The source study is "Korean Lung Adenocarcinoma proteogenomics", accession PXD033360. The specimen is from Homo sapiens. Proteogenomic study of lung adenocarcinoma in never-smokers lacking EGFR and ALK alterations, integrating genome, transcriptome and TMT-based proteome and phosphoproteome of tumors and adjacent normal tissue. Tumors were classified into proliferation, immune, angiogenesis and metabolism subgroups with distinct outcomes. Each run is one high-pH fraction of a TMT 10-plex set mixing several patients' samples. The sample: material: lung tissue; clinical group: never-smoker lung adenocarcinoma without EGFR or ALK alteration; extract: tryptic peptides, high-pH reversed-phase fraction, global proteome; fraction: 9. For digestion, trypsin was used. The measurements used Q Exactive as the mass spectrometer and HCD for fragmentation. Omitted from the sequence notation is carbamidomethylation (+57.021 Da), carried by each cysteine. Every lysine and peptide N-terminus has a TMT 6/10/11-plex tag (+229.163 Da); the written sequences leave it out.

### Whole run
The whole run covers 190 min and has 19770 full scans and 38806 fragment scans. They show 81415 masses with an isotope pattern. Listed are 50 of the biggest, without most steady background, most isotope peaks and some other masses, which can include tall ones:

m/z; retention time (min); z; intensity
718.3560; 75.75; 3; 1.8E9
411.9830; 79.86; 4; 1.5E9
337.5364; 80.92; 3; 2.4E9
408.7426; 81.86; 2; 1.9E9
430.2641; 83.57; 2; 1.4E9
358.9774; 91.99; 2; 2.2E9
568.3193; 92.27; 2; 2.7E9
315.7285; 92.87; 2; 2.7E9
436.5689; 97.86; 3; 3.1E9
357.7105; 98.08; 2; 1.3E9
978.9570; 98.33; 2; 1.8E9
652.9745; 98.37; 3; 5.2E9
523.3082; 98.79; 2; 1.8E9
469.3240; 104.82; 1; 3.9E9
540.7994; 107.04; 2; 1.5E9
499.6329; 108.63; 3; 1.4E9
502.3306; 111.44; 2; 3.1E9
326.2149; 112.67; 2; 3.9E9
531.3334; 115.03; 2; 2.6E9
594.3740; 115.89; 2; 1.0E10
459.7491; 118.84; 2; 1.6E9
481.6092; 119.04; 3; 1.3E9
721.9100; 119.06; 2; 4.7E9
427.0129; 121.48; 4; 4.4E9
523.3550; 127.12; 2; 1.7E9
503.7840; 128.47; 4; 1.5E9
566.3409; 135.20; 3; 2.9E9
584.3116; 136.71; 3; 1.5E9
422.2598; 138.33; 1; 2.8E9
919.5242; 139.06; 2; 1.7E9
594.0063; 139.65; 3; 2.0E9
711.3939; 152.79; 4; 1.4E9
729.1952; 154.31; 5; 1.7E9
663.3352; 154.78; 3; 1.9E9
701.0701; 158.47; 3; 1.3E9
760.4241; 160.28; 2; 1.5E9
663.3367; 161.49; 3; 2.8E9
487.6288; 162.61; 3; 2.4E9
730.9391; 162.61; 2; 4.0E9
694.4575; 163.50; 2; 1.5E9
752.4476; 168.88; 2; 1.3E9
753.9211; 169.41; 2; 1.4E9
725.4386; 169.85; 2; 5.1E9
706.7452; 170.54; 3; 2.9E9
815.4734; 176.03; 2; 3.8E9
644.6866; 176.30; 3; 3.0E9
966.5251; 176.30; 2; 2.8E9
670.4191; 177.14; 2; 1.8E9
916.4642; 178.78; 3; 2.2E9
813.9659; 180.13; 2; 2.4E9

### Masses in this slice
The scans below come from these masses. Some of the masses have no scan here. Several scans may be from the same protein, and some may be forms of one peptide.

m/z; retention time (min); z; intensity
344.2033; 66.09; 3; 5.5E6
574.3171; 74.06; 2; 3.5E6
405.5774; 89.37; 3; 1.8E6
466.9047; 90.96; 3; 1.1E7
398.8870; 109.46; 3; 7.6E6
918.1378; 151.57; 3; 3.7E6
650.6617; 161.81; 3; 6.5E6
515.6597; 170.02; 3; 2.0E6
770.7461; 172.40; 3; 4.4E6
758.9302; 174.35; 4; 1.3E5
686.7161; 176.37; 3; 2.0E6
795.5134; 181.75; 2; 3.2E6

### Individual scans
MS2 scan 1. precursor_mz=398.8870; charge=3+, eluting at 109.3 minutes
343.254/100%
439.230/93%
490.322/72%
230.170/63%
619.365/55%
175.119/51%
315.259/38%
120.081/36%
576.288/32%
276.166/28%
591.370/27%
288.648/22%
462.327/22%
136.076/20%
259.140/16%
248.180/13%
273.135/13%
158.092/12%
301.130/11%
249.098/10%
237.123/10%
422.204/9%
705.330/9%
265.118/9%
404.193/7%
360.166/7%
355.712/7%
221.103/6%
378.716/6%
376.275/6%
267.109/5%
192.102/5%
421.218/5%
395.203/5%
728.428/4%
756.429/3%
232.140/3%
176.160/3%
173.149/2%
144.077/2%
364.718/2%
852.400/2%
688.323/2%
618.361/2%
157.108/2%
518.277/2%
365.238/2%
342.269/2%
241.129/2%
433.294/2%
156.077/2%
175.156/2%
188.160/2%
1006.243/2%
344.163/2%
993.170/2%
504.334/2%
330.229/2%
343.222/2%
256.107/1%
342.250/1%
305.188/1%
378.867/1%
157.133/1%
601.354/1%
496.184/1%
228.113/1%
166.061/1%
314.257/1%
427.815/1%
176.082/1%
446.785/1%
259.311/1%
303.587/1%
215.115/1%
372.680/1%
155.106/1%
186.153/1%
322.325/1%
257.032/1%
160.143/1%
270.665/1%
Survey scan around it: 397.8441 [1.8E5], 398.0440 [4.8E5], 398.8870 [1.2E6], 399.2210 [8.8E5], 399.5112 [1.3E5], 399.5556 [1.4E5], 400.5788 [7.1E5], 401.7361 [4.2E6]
Candidate: LFEHYTR
Confidence: confident
What each peak is: 120.081 (Imm-F); 136.076 (Imm-Y); 157.108 (y1-H2O+); 158.092 (y1-NH3+); 175.119 (y1+); 230.170 (whole tag); 237.123 (int YT-CO); 249.098 (int EH-H2O); 259.140 (y2-NH3+); 265.118 (int YT); 267.109 (int EH); 273.135 (int HY-CO); 276.166 (y2+); 288.648 (y4++); 301.130 (int HY); 315.259 (a1+); 343.254 (b1+); 344.163 (y5-H2O++); 378.716 (b4++); 421.218 (y3-H2O+); 422.204 (y3-NH3+); 439.230 (y3+); 462.327 (a2+); 490.322 (b2+); 576.288 (y4+); 591.370 (a3+); 601.354 (b3-H2O+); 619.365 (b3+); 705.330 (y5+); 728.428 (a4+); 756.429 (b4+); 852.400 (y6+)

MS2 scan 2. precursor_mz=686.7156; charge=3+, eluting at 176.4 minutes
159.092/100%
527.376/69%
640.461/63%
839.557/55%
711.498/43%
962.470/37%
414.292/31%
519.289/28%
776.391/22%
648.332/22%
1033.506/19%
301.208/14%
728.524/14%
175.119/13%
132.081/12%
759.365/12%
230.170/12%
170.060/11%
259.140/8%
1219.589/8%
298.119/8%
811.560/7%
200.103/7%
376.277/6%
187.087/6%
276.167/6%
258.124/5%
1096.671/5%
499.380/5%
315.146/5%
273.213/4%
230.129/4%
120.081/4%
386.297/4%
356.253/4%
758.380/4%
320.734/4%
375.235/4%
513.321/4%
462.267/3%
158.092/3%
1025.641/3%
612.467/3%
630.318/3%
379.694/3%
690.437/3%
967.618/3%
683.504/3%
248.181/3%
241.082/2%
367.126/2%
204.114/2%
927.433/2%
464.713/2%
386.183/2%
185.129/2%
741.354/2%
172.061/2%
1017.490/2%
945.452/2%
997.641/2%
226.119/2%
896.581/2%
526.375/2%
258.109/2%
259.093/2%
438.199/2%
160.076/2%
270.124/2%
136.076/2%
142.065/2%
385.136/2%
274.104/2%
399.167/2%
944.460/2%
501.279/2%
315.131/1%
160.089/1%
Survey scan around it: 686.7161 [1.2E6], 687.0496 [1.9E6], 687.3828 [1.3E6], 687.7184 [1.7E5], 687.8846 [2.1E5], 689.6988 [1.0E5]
Candidate: ALLLAQWAWQEGSVTR
Confidence: confident
What each peak is: 158.092 (y1-NH3+); 159.092 (Imm-W); 175.119 (y1+); 185.129 (int LA); 200.103 (int AQ); 230.129 (int WA-CO); 230.170 (whole tag); 258.109 (int QE); 258.124 (int WA); 259.140 (y2-NH3+); 273.213 (a1+); 274.104 (int EGS); 276.167 (y2+); 301.208 (b1+); 315.131 (int QEG); 315.146 (int QW); 375.235 (y3+); 379.694 (y7-H2O++); 386.183 (int AQW); 386.297 (a2+); 414.292 (b2+); 462.267 (y4+); 499.380 (a3+); 501.279 (y5-H2O+); 519.289 (y5+); 527.376 (b3+); 612.467 (a4+); 630.318 (y6-H2O+); 640.461 (b4+); 648.332 (y6+); 683.504 (a5+); 711.498 (b5+); 758.380 (y7-H2O+); 759.365 (y7-NH3+); 776.391 (y7+); 811.560 (a6+); 839.557 (b6+); 944.460 (y8-H2O+); 945.452 (y8-NH3+); 962.470 (y8+); 997.641 (a7+); 1025.641 (b7+); 1033.506 (y9+); 1096.671 (b8+); 1219.589 (y10+)

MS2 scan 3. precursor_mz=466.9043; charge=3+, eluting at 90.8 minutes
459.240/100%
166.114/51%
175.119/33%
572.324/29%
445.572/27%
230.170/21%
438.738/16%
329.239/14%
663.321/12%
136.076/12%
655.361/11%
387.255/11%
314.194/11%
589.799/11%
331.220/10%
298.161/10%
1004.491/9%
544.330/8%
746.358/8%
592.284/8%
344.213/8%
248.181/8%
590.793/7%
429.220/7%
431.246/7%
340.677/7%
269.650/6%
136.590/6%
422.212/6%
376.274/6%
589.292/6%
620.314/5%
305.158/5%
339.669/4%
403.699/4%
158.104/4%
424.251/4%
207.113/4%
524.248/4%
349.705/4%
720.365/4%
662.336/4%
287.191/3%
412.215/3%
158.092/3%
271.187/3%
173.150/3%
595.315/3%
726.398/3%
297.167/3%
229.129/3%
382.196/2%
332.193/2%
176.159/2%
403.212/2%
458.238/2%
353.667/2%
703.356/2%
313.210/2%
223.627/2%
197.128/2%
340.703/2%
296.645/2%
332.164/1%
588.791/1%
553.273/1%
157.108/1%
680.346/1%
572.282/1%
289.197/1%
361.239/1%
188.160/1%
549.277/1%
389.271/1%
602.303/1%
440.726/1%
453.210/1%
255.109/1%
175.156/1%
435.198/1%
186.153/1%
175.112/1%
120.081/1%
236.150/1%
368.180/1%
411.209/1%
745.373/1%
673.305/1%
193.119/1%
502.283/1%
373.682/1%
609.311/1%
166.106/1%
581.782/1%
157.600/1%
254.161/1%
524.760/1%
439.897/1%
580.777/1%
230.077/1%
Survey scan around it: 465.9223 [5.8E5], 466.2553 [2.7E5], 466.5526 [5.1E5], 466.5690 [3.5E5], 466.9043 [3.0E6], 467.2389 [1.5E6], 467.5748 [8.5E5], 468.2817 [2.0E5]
Candidate: GGDLM[Oxidation]AYDRR
Confidence: confident
What each peak is: 136.076 (Imm-Y); 157.108 (y1-H2O+); 157.600 (y2-NH3++); 158.092 (y1-NH3+); 166.114 (y2++); 175.119 (y1+); 223.627 (y3++); 230.170 (whole tag); 287.191 (b1+); 296.645 (y4-NH3++); 305.158 (y4++); 313.210 (y2-H2O+); 314.194 (y2-NH3+); 331.220 (y2+); 332.164 (y5-NH3++); 340.677 (y5++); 344.213 (b2+); 429.220 (y3-NH3+); 431.246 (a3+); 435.198 (int YDR); 445.572 (p-CH4SO+++); 459.240 (b3+); 544.330 (a4+); 572.324 (b4+); 592.284 (y4-NH3+); 609.311 (y4+); 655.361 (b5-CH4SO+); 662.336 (y5-H2O+); 663.321 (y5-NH3+); 680.346 (y5+); 726.398 (b6-CH4SO+); 1004.491 (b8-CH4SO+)

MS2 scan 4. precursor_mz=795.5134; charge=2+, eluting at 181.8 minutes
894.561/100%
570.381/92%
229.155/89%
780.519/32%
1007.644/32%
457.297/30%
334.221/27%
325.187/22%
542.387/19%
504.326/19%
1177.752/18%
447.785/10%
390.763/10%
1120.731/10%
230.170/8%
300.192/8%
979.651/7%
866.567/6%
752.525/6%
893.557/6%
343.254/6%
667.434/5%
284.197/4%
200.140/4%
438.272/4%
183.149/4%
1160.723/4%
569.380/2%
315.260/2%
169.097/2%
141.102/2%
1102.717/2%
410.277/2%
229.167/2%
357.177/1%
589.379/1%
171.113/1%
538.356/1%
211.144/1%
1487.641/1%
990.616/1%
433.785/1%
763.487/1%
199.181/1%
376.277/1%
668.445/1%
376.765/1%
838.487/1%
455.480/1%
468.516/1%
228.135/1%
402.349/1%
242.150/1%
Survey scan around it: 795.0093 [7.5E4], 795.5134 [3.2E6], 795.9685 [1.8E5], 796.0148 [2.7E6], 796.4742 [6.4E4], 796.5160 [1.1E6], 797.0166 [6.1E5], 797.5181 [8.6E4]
Candidate: LNLPINIIGLAPL
Confidence: confident
What each peak is: 141.102 (int AP-CO); 169.097 (int AP); 171.113 (int IG); 200.140 (int NL-CO); 211.144 (y2-H2O+); 228.135 (int NL); 229.155 (y2+); 230.170 (whole tag); 242.150 (int GLA); 284.197 (int IIG); 300.192 (y3+); 315.260 (a1+); 325.187 (int NLP); 343.254 (b1+); 438.272 (int NLPI); 457.297 (b2+); 542.387 (a3+); 570.381 (b3+); 667.434 (b4+); 752.525 (a5+); 763.487 (b5-NH3+); 780.519 (b5+); 866.567 (a6+); 894.561 (b6+); 979.651 (a7+); 990.616 (b7-NH3+); 1007.644 (b7+); 1102.717 (b8-H2O+); 1120.731 (b8+); 1160.723 (b9-NH3+); 1177.752 (b9+)

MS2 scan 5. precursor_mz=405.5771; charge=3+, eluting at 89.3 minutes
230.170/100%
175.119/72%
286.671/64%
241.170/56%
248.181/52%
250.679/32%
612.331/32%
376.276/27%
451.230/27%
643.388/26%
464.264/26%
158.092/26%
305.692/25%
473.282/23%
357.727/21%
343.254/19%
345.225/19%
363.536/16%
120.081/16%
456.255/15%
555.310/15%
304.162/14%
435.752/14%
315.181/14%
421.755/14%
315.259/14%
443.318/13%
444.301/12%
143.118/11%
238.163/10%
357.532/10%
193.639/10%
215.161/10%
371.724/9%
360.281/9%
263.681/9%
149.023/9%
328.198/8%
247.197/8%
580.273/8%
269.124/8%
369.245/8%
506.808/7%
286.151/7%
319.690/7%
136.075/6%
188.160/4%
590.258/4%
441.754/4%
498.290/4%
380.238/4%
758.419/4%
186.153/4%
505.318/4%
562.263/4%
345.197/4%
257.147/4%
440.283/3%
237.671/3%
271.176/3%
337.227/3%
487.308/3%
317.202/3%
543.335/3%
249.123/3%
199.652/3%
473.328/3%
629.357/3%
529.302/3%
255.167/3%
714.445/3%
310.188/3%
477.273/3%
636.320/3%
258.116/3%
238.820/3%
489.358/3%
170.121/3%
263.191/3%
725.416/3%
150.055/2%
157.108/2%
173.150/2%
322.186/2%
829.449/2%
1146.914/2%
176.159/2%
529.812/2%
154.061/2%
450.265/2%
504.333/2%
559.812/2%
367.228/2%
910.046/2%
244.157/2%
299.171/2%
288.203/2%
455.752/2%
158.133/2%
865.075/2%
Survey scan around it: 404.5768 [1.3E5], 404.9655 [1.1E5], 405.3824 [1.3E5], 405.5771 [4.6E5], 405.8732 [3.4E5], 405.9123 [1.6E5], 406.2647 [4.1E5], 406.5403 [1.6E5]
Candidate: RAN[Deamidated]GIQGLR
Confidence: confident
What each peak is: 157.108 (y1-H2O+); 158.092 (y1-NH3+); 175.119 (y1+); 193.639 (b1++); 230.170 (whole tag); 271.176 (y2-NH3+); 286.671 (b3++); 288.203 (y2+); 299.171 (int GIQ); 315.181 (b4++); 328.198 (y3-NH3+); 345.225 (y3+); 371.724 (b5++); 435.752 (b6++); 440.283 (b2-NH3+); 455.752 (b7-NH3++); 456.255 (y4-NH3+); 464.264 (b7++); 473.282 (y4+); 555.310 (b3-NH3+); 612.331 (b4-NH3+); 629.357 (b4+); 643.388 (y6+); 725.416 (b5-NH3+); 758.419 (y7+); 829.449 (y8+)

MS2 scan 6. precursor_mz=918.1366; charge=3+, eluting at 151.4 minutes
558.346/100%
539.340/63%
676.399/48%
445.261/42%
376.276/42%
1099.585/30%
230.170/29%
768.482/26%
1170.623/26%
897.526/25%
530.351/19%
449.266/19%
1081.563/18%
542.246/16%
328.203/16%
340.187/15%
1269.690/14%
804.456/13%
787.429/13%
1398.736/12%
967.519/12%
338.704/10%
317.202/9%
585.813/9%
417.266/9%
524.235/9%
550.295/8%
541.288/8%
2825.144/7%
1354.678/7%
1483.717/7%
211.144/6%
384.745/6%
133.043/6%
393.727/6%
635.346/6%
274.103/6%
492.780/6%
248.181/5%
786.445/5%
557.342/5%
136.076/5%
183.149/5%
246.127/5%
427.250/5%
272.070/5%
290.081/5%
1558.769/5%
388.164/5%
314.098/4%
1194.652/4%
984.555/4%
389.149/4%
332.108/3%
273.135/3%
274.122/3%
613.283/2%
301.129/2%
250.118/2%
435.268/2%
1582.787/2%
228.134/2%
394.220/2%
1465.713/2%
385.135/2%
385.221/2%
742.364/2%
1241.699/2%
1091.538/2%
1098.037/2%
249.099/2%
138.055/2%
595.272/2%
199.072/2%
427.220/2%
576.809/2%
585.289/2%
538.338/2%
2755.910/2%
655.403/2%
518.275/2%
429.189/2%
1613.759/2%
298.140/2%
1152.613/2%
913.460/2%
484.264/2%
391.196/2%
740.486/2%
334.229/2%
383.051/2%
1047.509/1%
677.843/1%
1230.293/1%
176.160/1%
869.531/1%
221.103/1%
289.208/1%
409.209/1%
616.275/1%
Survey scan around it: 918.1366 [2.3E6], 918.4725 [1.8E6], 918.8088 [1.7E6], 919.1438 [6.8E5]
Candidate: SQLPLESDAVECLNYQHYK
Confidence: confident
What each peak is: 133.043 (Imm-C(cam)); 136.076 (Imm-Y); 183.149 (int LP-CO); 211.144 (int LP); 228.134 (int LN); 230.170 (whole tag); 246.127 (int CL-CO); 272.070 (int EC-H2O); 273.135 (int HY-CO); 274.103 (int SDA); 274.122 (int CL); 289.208 (a1+); 290.081 (int EC); 301.129 (int HY); 314.098 (int ESD-H2O); 317.202 (b1+); 332.108 (int ESD); 338.704 (y3++); 340.187 (int PLE); 376.276 (y1+); 388.164 (int CLN); 389.149 (int VEC); 391.196 (int LNY); 394.220 (y4-NH3++); 417.266 (a2+); 427.220 (int PLES); 427.250 (b2-H2O+); 429.189 (int YQH); 445.261 (b2+); 484.264 (y5++); 530.351 (a3+); 539.340 (y2+); 541.288 (y6++); 542.246 (int PLESD); 558.346 (b3+); 613.283 (int PLESDA); 655.403 (b4+); 676.399 (y3+); 677.843 (y8++); 740.486 (a5+); 742.364 (y9++); 768.482 (b5+); 786.445 (y4-H2O+); 787.429 (y4-NH3+); 804.456 (y4+); 869.531 (a6+); 897.526 (b6+); 967.519 (y5+); 984.555 (b7+); 1081.563 (y6+); 1098.037 (y16++); 1099.585 (b8+); 1152.613 (b9-H2O+); 1170.623 (b9+); 1194.652 (y7+); 1241.699 (a10+); 1269.690 (b10+); 1354.678 (y8+); 1398.736 (b11+); 1465.713 (y9-H2O+); 1483.717 (y9+); 1558.769 (b12+); 1582.787 (y10+)

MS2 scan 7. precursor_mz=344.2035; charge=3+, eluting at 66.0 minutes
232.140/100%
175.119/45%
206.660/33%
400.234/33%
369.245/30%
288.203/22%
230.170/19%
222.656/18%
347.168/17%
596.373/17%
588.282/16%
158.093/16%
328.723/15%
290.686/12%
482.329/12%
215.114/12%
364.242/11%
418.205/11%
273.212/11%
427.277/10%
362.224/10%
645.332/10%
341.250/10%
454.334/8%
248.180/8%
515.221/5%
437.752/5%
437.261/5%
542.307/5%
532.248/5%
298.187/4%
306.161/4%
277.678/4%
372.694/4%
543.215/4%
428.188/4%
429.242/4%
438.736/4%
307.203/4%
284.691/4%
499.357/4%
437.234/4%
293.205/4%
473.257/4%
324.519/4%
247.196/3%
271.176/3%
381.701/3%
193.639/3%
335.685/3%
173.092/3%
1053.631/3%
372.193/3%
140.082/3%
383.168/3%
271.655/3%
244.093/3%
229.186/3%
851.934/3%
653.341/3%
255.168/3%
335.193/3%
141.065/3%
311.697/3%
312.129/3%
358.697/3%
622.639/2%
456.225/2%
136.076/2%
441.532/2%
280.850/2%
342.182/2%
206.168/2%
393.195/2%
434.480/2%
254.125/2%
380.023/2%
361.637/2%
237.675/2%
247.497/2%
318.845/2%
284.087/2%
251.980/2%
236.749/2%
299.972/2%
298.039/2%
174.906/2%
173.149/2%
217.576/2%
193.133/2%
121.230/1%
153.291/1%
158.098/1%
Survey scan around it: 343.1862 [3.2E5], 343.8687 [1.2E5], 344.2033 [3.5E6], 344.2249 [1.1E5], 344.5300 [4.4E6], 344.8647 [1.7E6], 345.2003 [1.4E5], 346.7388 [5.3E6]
Candidate: RLNADGR
Confidence: confident
What each peak is: 158.093 (y1-NH3+); 175.119 (y1+); 193.639 (b1++); 215.114 (y2-NH3+); 230.170 (whole tag); 232.140 (y2+); 244.093 (int ADG); 307.203 (b3++); 347.168 (y3+); 400.234 (b5++); 418.205 (y4+); 482.329 (b2-NH3+); 499.357 (b2+); 515.221 (y5-NH3+); 532.248 (y5+); 596.373 (b3-NH3+); 645.332 (y6+)

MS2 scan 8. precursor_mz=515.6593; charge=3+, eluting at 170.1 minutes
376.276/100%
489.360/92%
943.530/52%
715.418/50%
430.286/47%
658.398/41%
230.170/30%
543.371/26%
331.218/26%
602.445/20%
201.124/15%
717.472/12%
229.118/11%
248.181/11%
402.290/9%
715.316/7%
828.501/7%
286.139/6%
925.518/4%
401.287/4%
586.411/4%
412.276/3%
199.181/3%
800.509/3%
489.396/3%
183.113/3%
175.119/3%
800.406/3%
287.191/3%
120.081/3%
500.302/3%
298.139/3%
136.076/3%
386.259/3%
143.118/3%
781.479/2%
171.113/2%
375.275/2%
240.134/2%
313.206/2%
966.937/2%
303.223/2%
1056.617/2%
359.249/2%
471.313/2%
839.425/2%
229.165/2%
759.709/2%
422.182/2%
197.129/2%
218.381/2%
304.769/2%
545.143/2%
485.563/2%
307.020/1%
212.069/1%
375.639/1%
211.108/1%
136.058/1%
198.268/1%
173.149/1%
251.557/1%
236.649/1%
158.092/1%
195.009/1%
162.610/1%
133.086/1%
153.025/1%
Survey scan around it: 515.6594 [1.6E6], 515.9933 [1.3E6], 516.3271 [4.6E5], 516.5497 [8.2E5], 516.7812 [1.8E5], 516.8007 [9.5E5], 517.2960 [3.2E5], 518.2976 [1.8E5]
Candidate: TVIDGLDLLK
Confidence: confident
What each peak is: 143.118 (int GL-CO); 171.113 (int GL); 201.124 (int ID-CO); 229.118 (int ID); 230.170 (whole tag); 286.139 (int IDG); 303.223 (a1+); 331.218 (b1+); 359.249 (y1-NH3+); 376.276 (y1+); 402.290 (a2+); 412.276 (b2-H2O+); 430.286 (b2+); 489.360 (y2+); 543.371 (b3+); 602.445 (y3+); 658.398 (b4+); 715.418 (b5+); 717.472 (y4+); 800.509 (a6+); 828.501 (b6+); 925.518 (b7-H2O+); 943.530 (b7+); 1056.617 (b8+)

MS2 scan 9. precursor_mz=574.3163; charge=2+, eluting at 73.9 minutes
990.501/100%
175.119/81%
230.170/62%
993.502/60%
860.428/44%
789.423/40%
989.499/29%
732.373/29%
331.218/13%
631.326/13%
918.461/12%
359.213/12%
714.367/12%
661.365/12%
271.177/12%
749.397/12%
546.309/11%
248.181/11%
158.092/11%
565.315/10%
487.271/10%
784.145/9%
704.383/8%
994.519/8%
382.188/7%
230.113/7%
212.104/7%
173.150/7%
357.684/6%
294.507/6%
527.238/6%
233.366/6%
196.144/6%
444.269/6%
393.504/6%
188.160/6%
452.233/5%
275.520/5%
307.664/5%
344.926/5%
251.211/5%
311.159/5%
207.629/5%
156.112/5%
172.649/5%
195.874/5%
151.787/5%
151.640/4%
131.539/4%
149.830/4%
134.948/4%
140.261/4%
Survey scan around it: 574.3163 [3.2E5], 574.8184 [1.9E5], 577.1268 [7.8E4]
Candidate: EQSGTQIR
Confidence: fairly confident
What each peak is: 158.092 (y1-NH3+); 175.119 (y1+); 212.104 (int TQ-H2O); 230.113 (int TQ); 230.170 (whole tag); 271.177 (y2-NH3+); 331.218 (a1+); 359.213 (b1+); 487.271 (b2+); 546.309 (a3+); 565.315 (p-H2O++); 631.326 (b4+); 661.365 (y6+); 704.383 (a5+); 714.367 (b5-H2O+); 732.373 (b5+); 789.423 (y7+); 860.428 (b6+)

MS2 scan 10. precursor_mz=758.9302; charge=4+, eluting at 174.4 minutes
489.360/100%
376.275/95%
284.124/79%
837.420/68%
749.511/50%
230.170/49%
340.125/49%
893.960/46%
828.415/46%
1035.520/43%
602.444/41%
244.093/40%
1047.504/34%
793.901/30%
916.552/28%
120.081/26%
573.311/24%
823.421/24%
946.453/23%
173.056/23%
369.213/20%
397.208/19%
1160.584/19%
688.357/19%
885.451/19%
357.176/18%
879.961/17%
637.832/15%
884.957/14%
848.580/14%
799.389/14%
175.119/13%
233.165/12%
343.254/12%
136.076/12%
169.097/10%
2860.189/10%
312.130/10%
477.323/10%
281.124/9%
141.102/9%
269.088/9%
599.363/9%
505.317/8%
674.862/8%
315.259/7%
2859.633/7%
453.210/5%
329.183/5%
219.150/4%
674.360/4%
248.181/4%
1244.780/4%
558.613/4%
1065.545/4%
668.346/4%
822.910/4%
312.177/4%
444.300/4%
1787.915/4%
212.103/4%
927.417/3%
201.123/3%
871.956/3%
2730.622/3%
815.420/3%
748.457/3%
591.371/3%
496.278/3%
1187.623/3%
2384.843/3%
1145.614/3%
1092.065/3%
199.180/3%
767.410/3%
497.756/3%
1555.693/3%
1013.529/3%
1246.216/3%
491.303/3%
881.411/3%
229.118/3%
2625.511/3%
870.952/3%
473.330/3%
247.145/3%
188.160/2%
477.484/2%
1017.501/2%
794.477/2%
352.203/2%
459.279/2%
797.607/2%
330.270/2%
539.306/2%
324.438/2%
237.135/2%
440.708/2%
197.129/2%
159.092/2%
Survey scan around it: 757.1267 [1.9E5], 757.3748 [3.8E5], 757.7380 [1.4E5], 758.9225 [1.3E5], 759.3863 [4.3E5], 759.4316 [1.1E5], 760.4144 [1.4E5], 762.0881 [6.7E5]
Candidate: ITFPREGDETPNSIPADIVFIIK picked at isotope +2
Confidence: confident
What each peak is: 120.081 (Imm-F); 141.102 (int PA-CO); 169.097 (int PA); 173.056 (int GD); 201.123 (int SI); 212.103 (int PN); 219.150 (int VF-CO); 229.118 (int DI); 230.170 (whole tag); 247.145 (int VF); 284.124 (int PAD); 315.259 (a1+); 343.254 (b1+); 369.213 (int SIPA); 376.275 (y1+); 397.208 (int IPAD); 444.300 (b2+); 489.360 (y2+); 496.278 (int PADIV); 573.311 (b8++); 591.371 (b3+); 602.444 (y3+); 637.832 (b9++); 688.357 (b10++); 749.511 (y4+); 793.901 (b12++); 828.415 (b13-H2O++); 837.420 (b13++); 848.580 (y5+); 884.957 (b14-H2O++); 885.451 (b14-NH3++); 893.960 (b14++); 1035.520 (b17++); 1092.065 (b18++); 1145.614 (b8+); 1244.780 (y9+)

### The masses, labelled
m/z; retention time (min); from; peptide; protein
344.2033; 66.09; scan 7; RLNADGR; DNAJB4
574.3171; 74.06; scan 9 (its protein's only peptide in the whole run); EQSGTQIR; EXOG (rests on one peptide)
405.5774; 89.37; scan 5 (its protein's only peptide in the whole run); RAN[Deamidated]GIQGLR; IDE (rests on one peptide)
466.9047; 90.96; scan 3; GGDLM[Oxidation]AYDRR; HNRNPK
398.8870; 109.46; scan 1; LFEHYTR; LAP3
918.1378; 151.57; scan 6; SQLPLESDAVECLNYQHYK; HNRNPK
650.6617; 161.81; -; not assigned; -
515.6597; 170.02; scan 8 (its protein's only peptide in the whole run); TVIDGLDLLK; SMG5 (rests on one peptide)
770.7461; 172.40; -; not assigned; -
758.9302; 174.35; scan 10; ITFPREGDETPNSIPADIVFIIK picked at isotope +2; DNAJB4
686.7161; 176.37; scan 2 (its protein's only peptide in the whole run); ALLLAQWAWQEGSVTR; TBL3 (rests on one peptide)
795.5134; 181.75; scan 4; LNLPINIIGLAPL; LAP3

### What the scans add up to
- Scans 1 and 4: 2 peptides of Cytosol aminopeptidase (LAP3, P28838). These scans cover residues 322-334 and 434-440 of its 519 residues.
- Scans 3 and 6: 2 peptides of Heterogeneous nuclear ribonucleoprotein K (HNRNPK, P61978). These scans cover residues 121-139 and 317-326 of its 463 residues.
- Scans 7 and 10: 2 peptides of DnaJ homolog subfamily B member 4 (DNAJB4, Q9UDY4). These scans cover residues 185-191 and 214-236 of its 337 residues.